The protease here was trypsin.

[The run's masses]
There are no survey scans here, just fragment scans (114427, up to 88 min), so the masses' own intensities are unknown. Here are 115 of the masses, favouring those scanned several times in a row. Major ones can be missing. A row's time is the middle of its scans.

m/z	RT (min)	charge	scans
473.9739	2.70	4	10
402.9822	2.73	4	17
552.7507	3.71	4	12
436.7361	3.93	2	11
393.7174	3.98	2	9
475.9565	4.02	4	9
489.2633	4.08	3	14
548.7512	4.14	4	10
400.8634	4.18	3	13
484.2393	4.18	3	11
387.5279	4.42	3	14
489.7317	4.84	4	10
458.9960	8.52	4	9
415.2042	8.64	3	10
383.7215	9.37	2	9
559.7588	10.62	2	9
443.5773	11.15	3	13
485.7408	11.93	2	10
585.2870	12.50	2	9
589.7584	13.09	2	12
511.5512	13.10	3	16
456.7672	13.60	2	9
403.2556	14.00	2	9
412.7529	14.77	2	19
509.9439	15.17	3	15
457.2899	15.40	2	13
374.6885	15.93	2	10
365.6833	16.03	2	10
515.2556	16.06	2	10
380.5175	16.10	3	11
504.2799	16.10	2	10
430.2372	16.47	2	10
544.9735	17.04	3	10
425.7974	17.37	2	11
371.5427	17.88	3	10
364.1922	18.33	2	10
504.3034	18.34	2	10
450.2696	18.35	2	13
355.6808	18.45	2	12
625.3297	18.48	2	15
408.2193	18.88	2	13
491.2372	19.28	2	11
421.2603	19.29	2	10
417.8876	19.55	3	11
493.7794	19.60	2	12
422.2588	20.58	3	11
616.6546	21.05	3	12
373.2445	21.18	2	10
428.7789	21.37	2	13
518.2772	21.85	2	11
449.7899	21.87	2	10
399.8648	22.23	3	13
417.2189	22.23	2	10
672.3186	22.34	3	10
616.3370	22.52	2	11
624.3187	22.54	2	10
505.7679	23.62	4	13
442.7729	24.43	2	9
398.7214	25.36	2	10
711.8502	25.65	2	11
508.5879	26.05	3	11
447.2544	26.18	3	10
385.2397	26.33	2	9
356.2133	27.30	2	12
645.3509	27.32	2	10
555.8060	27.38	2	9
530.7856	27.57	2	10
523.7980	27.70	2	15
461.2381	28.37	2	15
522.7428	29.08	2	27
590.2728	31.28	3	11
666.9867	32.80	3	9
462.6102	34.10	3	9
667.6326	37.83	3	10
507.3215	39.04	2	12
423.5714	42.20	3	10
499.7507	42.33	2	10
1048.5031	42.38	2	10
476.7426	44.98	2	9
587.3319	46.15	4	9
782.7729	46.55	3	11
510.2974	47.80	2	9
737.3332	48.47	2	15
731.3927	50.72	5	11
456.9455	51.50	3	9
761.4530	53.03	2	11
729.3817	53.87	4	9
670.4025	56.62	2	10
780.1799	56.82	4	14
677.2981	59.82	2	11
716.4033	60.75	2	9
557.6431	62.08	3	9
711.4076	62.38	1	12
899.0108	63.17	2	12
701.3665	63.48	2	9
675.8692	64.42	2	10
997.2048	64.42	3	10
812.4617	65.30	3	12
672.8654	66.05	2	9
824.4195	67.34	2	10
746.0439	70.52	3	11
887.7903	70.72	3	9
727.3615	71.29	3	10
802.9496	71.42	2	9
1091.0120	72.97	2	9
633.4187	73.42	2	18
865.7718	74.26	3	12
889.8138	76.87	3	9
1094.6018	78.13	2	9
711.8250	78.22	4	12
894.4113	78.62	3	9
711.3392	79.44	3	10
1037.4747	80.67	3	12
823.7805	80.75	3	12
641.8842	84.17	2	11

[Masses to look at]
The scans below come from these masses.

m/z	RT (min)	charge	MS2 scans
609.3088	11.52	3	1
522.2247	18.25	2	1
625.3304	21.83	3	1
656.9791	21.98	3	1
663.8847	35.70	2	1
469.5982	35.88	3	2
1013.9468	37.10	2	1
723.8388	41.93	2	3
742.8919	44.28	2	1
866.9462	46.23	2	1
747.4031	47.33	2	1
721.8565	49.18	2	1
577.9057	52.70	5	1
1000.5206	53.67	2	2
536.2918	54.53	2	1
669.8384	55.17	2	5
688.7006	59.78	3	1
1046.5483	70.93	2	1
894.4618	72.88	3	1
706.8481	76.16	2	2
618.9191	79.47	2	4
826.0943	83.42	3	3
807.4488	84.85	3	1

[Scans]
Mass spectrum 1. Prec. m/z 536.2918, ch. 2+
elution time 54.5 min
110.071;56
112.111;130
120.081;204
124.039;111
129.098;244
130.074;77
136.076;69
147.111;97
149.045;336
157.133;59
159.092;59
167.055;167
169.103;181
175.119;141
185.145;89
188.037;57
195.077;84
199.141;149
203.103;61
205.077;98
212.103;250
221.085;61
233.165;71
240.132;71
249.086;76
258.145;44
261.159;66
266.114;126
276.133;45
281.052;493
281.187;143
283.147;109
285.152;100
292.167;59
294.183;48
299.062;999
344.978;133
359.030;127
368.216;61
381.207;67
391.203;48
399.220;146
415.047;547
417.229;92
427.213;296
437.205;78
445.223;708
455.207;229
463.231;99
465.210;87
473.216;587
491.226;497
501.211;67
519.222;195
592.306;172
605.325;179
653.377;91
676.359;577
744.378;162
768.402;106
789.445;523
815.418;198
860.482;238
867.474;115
Best match: NPAIALMWR
Confidence: 99%
Matched peaks: 676.359: y_5+, 789.445: y_6+, 212.103: b_2+, 860.482: y_7+, 605.325: y_4+, 175.119: y_1+, 266.114: b_3-NH3+, 195.077: b_2-NH3+, 159.092: immonium W

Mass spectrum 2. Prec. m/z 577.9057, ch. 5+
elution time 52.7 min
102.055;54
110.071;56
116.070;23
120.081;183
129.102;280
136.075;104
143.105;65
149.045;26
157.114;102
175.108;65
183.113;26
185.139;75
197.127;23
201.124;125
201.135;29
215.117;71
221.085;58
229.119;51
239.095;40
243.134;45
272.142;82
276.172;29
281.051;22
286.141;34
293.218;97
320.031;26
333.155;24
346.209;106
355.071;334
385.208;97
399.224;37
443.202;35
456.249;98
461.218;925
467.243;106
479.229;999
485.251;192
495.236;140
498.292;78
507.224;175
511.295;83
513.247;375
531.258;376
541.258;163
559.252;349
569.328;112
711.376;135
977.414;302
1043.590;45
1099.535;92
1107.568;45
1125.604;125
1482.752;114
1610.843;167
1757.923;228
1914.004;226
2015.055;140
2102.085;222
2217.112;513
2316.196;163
Best match: LGVDIAVDSTGVFKELDSAQKHIDAGAK selected as M+1
Confidence: 90%
Matched peaks: 2217.112: y_21+, 129.102: y_1-H2O+, 1757.923: y_16+, 1914.004: y_18+, 2102.085: y_20+, 120.081: immonium F, 1610.843: y_15+, 2316.196: y_22+, 2015.055: y_19+, 711.376: y_7+, 201.124: y_2-NH3+, 1125.604: y_11+, 1482.752: y_14+, 569.328: b_6+, 346.209: y_4+, 385.208: b_4+, 498.292: b_5+, 110.071: immonium H, 102.055: immonium E, 399.224: internal-VDIA, 286.141: internal-AVD

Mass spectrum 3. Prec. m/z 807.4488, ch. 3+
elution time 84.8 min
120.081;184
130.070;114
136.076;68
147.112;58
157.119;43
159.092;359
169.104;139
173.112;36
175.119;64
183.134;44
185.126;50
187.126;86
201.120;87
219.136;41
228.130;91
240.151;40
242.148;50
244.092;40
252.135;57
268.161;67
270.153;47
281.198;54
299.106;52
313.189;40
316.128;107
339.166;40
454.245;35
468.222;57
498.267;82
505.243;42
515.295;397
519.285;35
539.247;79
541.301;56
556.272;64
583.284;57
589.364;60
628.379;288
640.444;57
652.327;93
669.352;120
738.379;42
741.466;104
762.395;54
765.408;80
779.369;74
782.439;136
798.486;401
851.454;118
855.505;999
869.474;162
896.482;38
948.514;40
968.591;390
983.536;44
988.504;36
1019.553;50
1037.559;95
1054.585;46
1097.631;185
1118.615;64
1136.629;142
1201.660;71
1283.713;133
Best match: QINEALLSPAVWELGGIIPAATR selected as M+1
Confidence: 99%
Matched peaks: 855.505: y_9+, 798.486: y_8+, 515.295: y_5+, 968.591: y_10+, 159.092: immonium W, 628.379: y_6+, 1097.631: y_11+, 869.474: b_8+, 1136.629: b_11+, 782.439: b_7+, 1283.713: y_12+, 669.352: b_6+, 851.454: b_8-H2O+, 316.128: internal-WE, 741.466: y_7+, 1037.559: b_10+, 652.327: b_6-NH3+, 498.267: y_5-NH3+, 765.408: b_7-NH3+, 539.247: b_5-NH3+, 556.272: b_5+, 175.119: y_1+, 1118.615: b_11-H2O+, 583.284: internal-PAVWE, 242.148: b_2+, 1019.553: b_10-H2O+, 339.166: b_3-NH3+, 244.092: internal-NE, 948.514: b_9-H2O+, 454.245: internal-PAVW

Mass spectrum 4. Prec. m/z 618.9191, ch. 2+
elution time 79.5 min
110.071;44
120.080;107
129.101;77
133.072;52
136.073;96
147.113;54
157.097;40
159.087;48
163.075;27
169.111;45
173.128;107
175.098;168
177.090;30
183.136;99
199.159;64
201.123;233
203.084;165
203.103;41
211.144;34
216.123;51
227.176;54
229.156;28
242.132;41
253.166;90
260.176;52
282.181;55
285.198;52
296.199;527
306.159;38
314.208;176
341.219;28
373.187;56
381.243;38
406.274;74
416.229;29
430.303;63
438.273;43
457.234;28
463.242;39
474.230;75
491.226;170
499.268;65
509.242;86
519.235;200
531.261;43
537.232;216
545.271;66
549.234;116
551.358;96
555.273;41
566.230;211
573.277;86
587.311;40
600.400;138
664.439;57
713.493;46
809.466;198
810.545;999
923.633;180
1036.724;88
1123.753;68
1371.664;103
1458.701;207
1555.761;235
Best match: LSILPIAVGLLK
Confidence: 50%
Other candidates: ISILPIAVGLLK, probability 50%
Matched peaks for the leading candidate: 810.545: y_8+, 296.199: b_3-H2O+, 201.123: b_2+, 923.633: y_9+, 314.208: b_3+, 173.128: a_2+, 551.358: internal-PIAVGL, 1036.724: y_10+, 129.101: y_1-H2O+, 1123.753: y_11+, 430.303: y_4+, 282.181: internal-PIA, 147.113: y_1+, 713.493: y_7+, 438.273: internal-PIAVG, 341.219: internal-IAVG

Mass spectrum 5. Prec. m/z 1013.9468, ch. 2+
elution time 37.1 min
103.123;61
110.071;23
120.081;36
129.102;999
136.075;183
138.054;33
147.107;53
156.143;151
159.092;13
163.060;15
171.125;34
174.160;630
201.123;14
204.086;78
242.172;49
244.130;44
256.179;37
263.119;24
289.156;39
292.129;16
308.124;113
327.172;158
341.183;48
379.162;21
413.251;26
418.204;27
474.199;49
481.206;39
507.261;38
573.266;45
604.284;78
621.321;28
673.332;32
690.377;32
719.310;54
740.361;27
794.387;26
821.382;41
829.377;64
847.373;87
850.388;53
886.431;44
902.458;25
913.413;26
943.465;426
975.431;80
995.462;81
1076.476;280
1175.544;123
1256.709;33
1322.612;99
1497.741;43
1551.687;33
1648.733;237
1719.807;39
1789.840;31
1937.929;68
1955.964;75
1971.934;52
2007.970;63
Best match: SGYAPNDFVTQQDWENR
Confidence: 99%
Matched peaks: 1076.476: y_8+, 1648.733: y_13+, 136.075: immonium Y, 1175.544: y_9+, 308.124: b_3+, 1322.612: y_10+, 847.373: y_6+, 975.431: y_7+, 604.284: y_4+, 719.310: y_5+, 474.199: internal-PNDF, 573.266: internal-PNDFV, 120.081: immonium F, 1551.687: y_12+, 418.204: y_3+, 379.162: b_4+, 292.129: internal-GYA, 159.092: immonium W

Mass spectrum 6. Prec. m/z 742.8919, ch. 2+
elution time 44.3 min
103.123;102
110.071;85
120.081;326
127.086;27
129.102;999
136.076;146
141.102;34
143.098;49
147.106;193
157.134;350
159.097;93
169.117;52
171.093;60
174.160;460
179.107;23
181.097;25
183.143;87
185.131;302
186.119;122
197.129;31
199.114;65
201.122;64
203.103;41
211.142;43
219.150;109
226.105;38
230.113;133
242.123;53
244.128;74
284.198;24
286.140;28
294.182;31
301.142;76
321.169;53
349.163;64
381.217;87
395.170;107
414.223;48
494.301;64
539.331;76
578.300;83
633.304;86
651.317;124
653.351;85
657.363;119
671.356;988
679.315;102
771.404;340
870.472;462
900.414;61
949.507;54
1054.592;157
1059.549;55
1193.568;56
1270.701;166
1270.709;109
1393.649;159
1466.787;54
Best match: no confident match

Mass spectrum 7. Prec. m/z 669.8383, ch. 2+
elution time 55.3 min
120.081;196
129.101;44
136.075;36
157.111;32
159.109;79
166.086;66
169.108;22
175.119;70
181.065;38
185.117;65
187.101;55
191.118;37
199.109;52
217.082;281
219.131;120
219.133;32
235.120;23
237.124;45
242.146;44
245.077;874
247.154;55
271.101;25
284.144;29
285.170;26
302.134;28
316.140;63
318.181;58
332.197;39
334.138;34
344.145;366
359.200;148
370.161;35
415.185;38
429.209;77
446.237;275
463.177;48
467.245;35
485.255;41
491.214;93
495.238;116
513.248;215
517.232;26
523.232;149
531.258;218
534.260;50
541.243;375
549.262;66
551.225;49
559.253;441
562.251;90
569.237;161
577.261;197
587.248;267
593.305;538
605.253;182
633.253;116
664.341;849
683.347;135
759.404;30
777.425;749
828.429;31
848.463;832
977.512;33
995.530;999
Best match: DEVFALAFSPSR
Confidence: 99%
Matched peaks: 995.530: y_9+, 245.077: b_2+, 664.341: y_6+, 848.463: y_8+, 777.425: y_7+, 593.305: y_5+, 344.145: b_3+, 217.082: a_2+, 446.237: y_4+, 120.081: immonium F, 359.200: y_3+, 491.214: b_4+, 562.251: b_5+, 429.209: y_4-NH3+, 175.119: y_1+, 318.181: internal-VFA, 534.260: a_5+, 332.197: internal-FAL, 977.512: y_9-H2O+

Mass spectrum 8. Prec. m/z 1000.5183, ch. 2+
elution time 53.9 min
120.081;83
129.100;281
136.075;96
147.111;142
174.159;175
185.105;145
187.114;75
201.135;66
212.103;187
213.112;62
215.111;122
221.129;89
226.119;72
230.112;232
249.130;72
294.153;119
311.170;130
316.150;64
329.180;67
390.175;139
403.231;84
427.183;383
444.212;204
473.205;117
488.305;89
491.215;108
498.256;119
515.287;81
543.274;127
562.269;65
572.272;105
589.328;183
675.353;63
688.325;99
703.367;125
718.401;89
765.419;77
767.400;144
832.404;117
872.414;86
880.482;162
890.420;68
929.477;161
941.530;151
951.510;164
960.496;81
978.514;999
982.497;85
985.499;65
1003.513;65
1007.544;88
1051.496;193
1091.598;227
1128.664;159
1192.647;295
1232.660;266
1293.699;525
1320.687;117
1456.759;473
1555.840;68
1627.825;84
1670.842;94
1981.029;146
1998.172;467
Best match: QTVDVYTTLPYETVLEK selected as M+1
Confidence: 99%
Matched peaks: 978.514: y_8+, 1293.699: y_11+, 1456.759: y_12+, 427.183: b_4-NH3+, 1192.647: y_10+, 230.112: b_2+, 1091.598: y_9+, 444.212: b_4+, 212.103: b_2-H2O+, 147.111: y_1+, 311.170: b_3-H2O+, 543.274: b_5+, 703.367: internal-PYETVL, 491.215: internal-PYET, 688.325: b_6-H2O+, 136.075: immonium Y, 1670.842: y_14+, 488.305: y_4+, 718.401: y_6+, 960.496: y_8-H2O+, 1555.840: y_13+, 890.420: b_8-H2O+, 329.180: b_3+, 1003.513: b_9-H2O+, 316.150: internal-TVD

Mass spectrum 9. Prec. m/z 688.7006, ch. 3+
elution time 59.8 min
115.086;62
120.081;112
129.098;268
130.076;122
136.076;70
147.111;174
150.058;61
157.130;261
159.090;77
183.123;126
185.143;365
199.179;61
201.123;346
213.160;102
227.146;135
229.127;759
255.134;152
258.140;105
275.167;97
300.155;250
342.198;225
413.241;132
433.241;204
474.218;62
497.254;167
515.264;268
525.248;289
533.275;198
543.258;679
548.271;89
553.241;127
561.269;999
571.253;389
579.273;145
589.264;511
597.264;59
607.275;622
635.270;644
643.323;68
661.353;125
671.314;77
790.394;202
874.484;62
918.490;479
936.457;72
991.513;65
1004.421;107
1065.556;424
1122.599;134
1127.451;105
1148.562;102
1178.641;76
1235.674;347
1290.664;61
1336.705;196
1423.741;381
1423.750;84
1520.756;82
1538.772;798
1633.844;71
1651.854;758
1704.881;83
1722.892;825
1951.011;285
Best match: IDIAIDSTGIFKELDSAQK
Confidence: 99%
Matched peaks: 1722.892: y_16+, 1538.772: y_14+, 1651.854: y_15+, 918.490: y_8+, 1065.556: y_9+, 1423.741: y_13+, 1235.674: y_11+, 201.123: a_2+, 1951.011: y_18+, 300.155: internal-DIA, 342.198: b_3+, 433.241: y_4+, 790.394: y_7+, 1336.705: y_12+, 147.111: y_1+, 413.241: b_4+, 661.353: y_6+, 120.081: immonium F, 548.271: y_5+, 1704.881: y_16-H2O+, 1520.756: y_14-H2O+, 1178.641: y_10+, 1633.844: y_15-H2O+

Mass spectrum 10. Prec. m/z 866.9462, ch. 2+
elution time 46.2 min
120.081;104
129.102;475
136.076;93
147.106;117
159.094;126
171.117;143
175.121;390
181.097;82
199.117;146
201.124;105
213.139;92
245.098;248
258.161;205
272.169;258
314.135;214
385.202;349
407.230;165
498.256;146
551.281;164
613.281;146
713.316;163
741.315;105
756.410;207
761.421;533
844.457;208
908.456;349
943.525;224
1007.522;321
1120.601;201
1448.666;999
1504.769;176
Best match: IDPTDALVM(ox)PIGSPYK
Confidence: 90%
Matched peaks: 761.421: y_7+, 129.102: y_1-H2O+, 908.456: y_8+, 1007.522: y_9+, 943.525: y_9-CH4SO+, 314.135: internal-DPT, 844.457: y_8-CH4SO+, 1120.601: y_10+, 1504.769: y_14+, 407.230: y_3+, 551.281: y_5+, 498.256: internal-PTDAL, 613.281: b_6+, 201.124: a_2+, 136.076: immonium Y

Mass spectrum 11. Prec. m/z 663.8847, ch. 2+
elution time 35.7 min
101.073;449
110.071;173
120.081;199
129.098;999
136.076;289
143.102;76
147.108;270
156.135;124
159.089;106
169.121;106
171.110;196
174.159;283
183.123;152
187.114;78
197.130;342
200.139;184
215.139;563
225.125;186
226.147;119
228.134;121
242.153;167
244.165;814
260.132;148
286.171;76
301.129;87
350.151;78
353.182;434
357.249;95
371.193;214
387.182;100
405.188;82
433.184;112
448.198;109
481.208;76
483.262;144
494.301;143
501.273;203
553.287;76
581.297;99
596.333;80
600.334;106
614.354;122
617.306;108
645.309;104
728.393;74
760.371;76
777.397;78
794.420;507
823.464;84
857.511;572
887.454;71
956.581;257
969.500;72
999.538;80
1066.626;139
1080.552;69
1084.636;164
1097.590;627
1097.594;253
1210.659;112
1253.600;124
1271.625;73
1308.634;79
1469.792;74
Best match: EIQVSQTLAIPK
Confidence: 90%
Matched peaks: 244.165: y_2+, 857.511: y_8+, 215.139: a_2+, 353.182: b_3-H2O+, 956.581: y_9+, 371.193: b_3+, 225.125: b_2-H2O+, 1084.636: y_10+, 1066.626: y_10-H2O+, 357.249: y_3+

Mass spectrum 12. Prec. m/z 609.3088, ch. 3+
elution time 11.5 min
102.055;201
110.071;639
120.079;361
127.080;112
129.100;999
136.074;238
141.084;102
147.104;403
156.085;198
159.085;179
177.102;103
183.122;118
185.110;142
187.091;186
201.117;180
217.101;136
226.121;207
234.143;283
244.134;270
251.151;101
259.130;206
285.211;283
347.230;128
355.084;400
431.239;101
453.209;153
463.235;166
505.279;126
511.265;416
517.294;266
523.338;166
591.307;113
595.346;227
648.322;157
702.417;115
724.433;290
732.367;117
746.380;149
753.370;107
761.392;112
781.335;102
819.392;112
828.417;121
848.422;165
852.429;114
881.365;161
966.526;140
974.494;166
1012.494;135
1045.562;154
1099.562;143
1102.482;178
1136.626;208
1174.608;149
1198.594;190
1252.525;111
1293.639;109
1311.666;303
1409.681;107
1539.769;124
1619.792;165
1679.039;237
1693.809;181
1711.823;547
Best match: LGDEVHENTQNQLLSK selected as M+1
Confidence: 99%
Matched peaks: 110.071: immonium H, 1711.823: y_15+, 1311.666: y_11+, 234.143: y_2+, 102.055: immonium E, 1693.809: y_15-H2O+, 1045.562: y_9+, 1174.608: y_10+, 347.230: y_3+, 1539.769: y_13+, 702.417: y_6+, 819.392: y_14-NH3++, 761.392: y_13-H2O++, 1293.639: y_11-H2O+

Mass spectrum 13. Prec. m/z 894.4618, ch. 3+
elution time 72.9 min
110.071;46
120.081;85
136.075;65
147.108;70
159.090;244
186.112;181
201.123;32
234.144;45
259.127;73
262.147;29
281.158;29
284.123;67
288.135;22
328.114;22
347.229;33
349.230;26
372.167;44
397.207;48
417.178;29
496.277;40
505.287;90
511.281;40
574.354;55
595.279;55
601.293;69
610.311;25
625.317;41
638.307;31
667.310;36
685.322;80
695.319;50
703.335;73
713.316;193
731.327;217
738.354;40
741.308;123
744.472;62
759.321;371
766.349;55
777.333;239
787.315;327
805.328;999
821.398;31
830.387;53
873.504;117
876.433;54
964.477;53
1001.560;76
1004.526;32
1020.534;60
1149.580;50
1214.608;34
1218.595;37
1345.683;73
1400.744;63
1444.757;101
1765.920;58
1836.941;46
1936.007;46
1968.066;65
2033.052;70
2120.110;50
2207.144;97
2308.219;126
Best match: ANWTSLAVAHDLN(deam)GNLQEAVNLLSK selected as M+2
Confidence: 75%
Other candidates: ANWTSLAVAHDLNGN(deam)LQEAVNLLSK selected as M+2, probability 10%
Matched peaks for the leading candidate: 159.090: immonium W, 2308.219: y_22+, 873.504: y_8+, 2207.144: y_21+, 1001.560: y_9+, 1400.744: y_13+, 744.472: y_7+, 1765.920: y_16+, 574.354: y_5+, 2120.110: y_20+, 1936.007: y_18+, 1836.941: y_17+, 110.071: immonium H, 234.144: y_2+, 372.167: b_3+, 1214.608: b_23-H2O++, 347.229: y_3+

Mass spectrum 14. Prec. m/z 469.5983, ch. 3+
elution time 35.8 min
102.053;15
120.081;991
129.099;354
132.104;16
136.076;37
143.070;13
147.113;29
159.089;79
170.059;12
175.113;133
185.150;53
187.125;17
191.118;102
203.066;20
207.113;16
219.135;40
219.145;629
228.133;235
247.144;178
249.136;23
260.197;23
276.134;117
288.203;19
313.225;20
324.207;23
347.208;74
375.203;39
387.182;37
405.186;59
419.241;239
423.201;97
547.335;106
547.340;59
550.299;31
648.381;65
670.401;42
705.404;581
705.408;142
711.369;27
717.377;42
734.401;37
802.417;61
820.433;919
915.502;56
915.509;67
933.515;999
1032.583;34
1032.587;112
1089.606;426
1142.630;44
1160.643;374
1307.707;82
Best match: VFAGVLDGTKPFR
Confidence: 99%
Matched peaks: 933.515: y_8+, 120.081: immonium F, 820.433: y_7+, 705.404: y_6+, 1089.606: y_10+, 1160.643: y_11+, 419.241: y_3+, 228.133: internal-AGV, 247.144: b_2+, 276.134: internal-FAG, 547.335: y_4+, 1307.707: y_12+, 347.208: a_4+, 648.381: y_5+, 802.417: y_7-H2O+, 915.502: y_8-H2O+, 1142.630: y_11-H2O+, 375.203: b_4+, 1032.583: y_9+

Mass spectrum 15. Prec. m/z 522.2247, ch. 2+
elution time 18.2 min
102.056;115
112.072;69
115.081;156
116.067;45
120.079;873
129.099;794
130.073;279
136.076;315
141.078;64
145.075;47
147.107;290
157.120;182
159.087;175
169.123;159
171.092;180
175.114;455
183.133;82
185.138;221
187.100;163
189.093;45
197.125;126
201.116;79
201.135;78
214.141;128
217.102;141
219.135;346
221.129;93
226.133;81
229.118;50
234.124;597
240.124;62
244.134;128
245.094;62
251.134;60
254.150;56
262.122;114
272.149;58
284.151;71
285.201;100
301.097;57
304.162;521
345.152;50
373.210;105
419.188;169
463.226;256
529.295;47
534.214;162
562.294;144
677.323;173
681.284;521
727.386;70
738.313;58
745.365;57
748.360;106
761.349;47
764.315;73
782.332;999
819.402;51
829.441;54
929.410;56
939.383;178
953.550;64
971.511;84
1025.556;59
Best match: NFTFDDER
Confidence: 99%
Matched peaks: 782.332: y_6+, 120.079: immonium F, 234.124: a_2+, 681.284: y_5+, 304.162: y_2+, 419.188: y_3+, 534.214: y_4+, 102.056: immonium E, 262.122: b_2+, 764.315: y_6-H2O+, 245.094: b_2-NH3+, 929.410: y_7+, 345.152: b_3-H2O+

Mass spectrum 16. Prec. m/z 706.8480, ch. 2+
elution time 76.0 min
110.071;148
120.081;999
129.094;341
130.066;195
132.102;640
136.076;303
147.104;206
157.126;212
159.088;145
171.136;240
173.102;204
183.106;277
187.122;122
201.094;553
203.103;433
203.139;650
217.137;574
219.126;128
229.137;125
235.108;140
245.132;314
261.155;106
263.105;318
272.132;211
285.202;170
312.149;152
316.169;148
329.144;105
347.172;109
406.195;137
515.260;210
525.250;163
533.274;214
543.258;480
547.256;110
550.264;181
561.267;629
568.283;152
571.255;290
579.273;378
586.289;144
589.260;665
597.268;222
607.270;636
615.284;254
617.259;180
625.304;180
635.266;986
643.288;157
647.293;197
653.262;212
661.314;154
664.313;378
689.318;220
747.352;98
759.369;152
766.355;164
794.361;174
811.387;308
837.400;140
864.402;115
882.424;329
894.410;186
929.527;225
Best match: MLASNFFAQAEAL
Confidence: 99%
Matched peaks: 120.081: immonium F, 203.139: y_2+, 132.102: y_1+, 217.137: a_2+, 664.313: b_6+, 882.424: b_8+, 245.132: b_2+, 811.387: b_7+, 647.293: b_6-NH3+, 794.361: b_7-NH3+, 316.169: b_3+, 864.402: b_8-H2O+, 347.172: internal-FAQ, 329.144: internal-QAE

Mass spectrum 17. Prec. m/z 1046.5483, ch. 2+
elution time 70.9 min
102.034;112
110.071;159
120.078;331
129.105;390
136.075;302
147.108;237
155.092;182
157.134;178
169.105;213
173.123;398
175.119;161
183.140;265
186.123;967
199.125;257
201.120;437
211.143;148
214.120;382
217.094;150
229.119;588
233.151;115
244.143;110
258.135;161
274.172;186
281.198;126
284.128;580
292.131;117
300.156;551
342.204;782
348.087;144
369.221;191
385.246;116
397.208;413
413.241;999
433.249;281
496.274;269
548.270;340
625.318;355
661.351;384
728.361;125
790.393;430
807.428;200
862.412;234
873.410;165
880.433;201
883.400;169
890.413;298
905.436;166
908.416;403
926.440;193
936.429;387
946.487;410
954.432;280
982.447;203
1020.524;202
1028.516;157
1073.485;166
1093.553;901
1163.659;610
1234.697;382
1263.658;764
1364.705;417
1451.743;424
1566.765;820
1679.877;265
Compared with scan 9, this peptide measures about 28.00 Da heavier. Shared peaks include that scan's b_3+, b_4+, y_5+, y_6+ and y_7+. Moved by the same mass: scan 9's y_8+ to 946.487, y_9+ to 1093.553, y_11+ to 1263.658, y_12+ to 1364.705, y_13+ to 1451.743.
Best match: IDIAIDSTGIFK(fo)ELDSAQK
Confidence: 90%
Matched peaks: 413.241: b_4+, 1093.553: y_9+, 1566.765: y_14+, 342.204: b_3+, 1263.658: y_11+, 229.119: b_2+, 300.156: internal-DIA, 790.393: y_7+, 1451.743: y_13+, 1364.705: y_12+, 946.487: y_8+, 661.351: y_6+, 548.270: y_5+, 120.078: immonium F, 385.246: a_4+

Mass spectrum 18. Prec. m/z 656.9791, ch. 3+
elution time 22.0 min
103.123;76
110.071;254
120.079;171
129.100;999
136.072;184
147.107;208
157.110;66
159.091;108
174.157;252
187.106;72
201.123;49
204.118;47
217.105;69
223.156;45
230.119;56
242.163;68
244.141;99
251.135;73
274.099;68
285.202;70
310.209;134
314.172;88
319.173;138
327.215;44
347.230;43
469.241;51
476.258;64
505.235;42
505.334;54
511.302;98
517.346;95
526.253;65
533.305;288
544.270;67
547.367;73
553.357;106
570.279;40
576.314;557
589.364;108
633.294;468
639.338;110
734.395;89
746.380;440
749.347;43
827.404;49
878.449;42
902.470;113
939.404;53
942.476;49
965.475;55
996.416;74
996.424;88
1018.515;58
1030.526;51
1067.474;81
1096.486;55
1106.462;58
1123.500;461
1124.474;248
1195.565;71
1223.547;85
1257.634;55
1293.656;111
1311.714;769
Best match: SETHGGSPWGAGVIAGADGSR
Confidence: 90%
Matched peaks: 633.294: y_7+, 746.380: y_8+, 110.071: immonium H, 1124.474: b_12+, 319.173: y_3+, 902.470: y_10+, 159.091: immonium W, 244.141: y_2-H2O+, 1223.547: b_13+, 996.416: b_10+, 157.110: y_1-H2O+, 1106.462: b_12-H2O+, 1096.486: a_12+, 939.404: b_9+, 1030.526: y_12+, 505.235: y_5+

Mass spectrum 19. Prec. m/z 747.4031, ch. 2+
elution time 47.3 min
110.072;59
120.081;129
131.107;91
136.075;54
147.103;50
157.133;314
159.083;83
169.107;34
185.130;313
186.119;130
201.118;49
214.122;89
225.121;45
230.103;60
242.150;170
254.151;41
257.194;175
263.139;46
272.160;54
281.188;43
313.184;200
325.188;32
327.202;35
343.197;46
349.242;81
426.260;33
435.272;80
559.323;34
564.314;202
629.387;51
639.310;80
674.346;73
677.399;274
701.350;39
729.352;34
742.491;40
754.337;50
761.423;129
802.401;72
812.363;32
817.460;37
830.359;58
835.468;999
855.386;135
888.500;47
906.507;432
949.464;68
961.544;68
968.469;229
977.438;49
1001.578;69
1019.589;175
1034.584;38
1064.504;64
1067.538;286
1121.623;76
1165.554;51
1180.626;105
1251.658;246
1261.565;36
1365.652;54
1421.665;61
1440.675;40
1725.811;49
Best match: LQAIVLTDSFETR selected as M+1
Confidence: 99%
Matched peaks: 1067.538: y_9+, 1251.658: y_11+, 968.469: y_8+, 313.184: b_3+, 242.150: b_2+, 855.386: y_7+, 120.081: immonium F, 1180.626: y_10+, 639.310: y_5+, 754.337: y_6+, 225.121: b_2-NH3+

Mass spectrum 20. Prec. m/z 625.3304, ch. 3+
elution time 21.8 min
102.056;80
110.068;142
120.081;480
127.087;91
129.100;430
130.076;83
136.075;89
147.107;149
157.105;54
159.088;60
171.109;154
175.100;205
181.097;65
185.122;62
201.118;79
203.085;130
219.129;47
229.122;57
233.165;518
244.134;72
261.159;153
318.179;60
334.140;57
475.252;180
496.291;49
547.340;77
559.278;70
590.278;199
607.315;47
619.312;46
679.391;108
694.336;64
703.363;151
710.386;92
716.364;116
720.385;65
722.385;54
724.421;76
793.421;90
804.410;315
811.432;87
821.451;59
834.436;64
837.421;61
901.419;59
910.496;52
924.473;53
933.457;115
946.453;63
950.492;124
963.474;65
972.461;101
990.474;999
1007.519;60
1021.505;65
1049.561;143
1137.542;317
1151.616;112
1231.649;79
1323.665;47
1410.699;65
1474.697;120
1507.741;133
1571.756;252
Best match: REPLVDTVENSAVNTTK selected as M+1
Confidence: 90%
Matched peaks: 804.410: b_15-H2O++, 703.363: y_7-NH3+, 1507.741: b_14-NH3+, 710.386: b_6+, 793.421: b_7-H2O+, 811.432: b_7+, 102.056: immonium E, 720.385: y_7+, 963.474: y_9+, 1410.699: b_13+, 834.436: y_8+, 946.453: y_9-NH3+, 910.496: b_8+, 496.291: b_4+, 619.312: precursor-NH3+++

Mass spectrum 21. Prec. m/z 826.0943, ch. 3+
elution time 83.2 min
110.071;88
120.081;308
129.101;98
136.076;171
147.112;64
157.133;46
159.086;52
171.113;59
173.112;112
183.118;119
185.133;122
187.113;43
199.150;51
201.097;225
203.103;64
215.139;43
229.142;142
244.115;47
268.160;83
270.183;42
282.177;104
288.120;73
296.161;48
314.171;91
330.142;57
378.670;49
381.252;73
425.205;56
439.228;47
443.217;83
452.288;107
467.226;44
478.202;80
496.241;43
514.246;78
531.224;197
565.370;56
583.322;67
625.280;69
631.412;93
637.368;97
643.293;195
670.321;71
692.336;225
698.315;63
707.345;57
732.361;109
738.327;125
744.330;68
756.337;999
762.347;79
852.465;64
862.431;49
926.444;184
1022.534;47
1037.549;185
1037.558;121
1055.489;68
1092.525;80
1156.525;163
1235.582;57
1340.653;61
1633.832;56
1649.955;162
Best match: EAIEAEIPLAVAITEGIPQHDM(ox)L
Confidence: 98%
Matched peaks: 756.337: y_6+, 692.336: y_6-CH4SO+, 531.224: y_4+, 643.293: b_6+, 1037.549: b_10+, 926.444: y_8+, 1156.525: y_10+, 738.327: y_6-H2O+, 452.288: internal-PLAVA, 314.171: b_3+, 110.071: immonium H, 443.217: b_4+, 478.202: internal-PQHD, 1092.525: y_10-CH4SO+, 514.246: b_5+, 381.252: internal-PLAV, 288.120: internal-TEG, 625.280: b_6-H2O+, 1055.489: y_9+, 1340.653: y_12+, 171.113: internal-AV, 330.142: y_5++, 425.205: b_4-H2O+, 565.370: internal-PLAVAI, 378.670: y_6++, 296.161: b_3-H2O+, 467.226: y_4-CH4SO+, 215.139: y_2-CH4SO+, 496.241: b_5-H2O+

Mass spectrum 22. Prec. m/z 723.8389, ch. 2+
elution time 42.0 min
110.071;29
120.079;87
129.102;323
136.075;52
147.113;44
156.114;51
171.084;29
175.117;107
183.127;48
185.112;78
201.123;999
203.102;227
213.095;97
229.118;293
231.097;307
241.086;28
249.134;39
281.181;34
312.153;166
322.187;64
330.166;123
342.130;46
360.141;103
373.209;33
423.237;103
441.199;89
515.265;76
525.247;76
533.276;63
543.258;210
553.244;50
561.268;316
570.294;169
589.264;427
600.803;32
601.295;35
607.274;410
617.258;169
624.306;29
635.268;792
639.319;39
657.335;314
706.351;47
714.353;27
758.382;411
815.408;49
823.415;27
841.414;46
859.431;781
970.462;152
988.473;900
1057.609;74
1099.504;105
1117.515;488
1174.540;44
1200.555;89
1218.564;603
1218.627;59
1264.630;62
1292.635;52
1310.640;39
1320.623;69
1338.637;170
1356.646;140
Best match: DITEETTSFTFR
Confidence: 99%
Matched peaks: 201.123: a_2+, 988.473: y_8+, 859.431: y_7+, 1218.564: y_10+, 1117.515: y_9+, 758.382: y_6+, 657.335: y_5+, 231.097: internal-TE, 229.118: b_2+, 203.102: internal-TT, 312.153: b_3-H2O+, 970.462: y_8-H2O+, 330.166: b_3+, 175.117: y_1+, 1099.504: y_9-H2O+, 423.237: y_3+, 360.141: internal-TEE, 441.199: b_4-H2O+, 1200.555: y_10-H2O+, 120.079: immonium F, 322.187: y_2+, 841.414: y_7-H2O+, 342.130: internal-TEE-H2O, 639.319: y_5-H2O+

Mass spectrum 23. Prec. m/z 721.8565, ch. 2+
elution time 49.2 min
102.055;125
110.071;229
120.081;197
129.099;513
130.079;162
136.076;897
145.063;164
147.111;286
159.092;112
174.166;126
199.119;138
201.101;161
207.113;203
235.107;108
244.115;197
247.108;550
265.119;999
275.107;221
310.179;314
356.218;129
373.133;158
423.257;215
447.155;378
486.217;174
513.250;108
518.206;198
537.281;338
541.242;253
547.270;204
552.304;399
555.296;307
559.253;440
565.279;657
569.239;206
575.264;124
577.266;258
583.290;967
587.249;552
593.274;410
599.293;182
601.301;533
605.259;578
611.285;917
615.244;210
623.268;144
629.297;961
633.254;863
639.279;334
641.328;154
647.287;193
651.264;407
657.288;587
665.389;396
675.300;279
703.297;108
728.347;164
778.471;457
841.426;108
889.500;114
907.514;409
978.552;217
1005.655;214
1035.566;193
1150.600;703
Best match: EYDGAELIELYK
Confidence: 99%
Matched peaks: 265.119: a_2+, 136.076: immonium Y, 1150.600: y_10+, 778.471: y_6+, 907.514: y_7+, 552.304: y_4+, 665.389: y_5+, 447.155: b_4-H2O+, 310.179: y_2+, 147.111: y_1+, 275.107: b_2-H2O+, 978.552: y_8+, 423.257: y_3+, 1035.566: y_9+, 373.133: internal-DGAE, 356.218: internal-ELI, 102.055: a_1+, 889.500: y_7-H2O+

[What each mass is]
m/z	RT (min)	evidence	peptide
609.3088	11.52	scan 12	LGDEVHENTQNQLLSK selected as M+1
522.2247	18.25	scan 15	NFTFDDER
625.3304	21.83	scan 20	REPLVDTVENSAVNTTK selected as M+1
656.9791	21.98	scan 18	SETHGGSPWGAGVIAGADGSR
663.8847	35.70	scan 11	EIQVSQTLAIPK
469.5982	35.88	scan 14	VFAGVLDGTKPFR
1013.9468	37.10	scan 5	SGYAPNDFVTQQDWENR
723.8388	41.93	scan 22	DITEETTSFTFR
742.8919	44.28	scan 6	no label
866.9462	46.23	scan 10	IDPTDALVM(ox)PIGSPYK
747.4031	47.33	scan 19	LQAIVLTDSFETR selected as M+1
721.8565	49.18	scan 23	EYDGAELIELYK
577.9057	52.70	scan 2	LGVDIAVDSTGVFKELDSAQKHIDAGAK selected as M+1
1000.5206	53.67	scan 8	QTVDVYTTLPYETVLEK selected as M+1
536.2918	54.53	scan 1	NPAIALMWR
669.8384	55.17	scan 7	DEVFALAFSPSR
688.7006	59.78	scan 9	IDIAIDSTGIFKELDSAQK
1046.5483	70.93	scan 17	IDIAIDSTGIFK(fo)ELDSAQK
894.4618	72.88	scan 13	ANWTSLAVAHDLN(deam)GNLQEAVNLLSK selected as M+2 (uncertain)
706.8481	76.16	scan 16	MLASNFFAQAEAL
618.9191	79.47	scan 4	LSILPIAVGLLK (I or L uncertain)
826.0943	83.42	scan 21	EAIEAEIPLAVAITEGIPQHDM(ox)L
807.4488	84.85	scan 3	QINEALLSPAVWELGGIIPAATR selected as M+1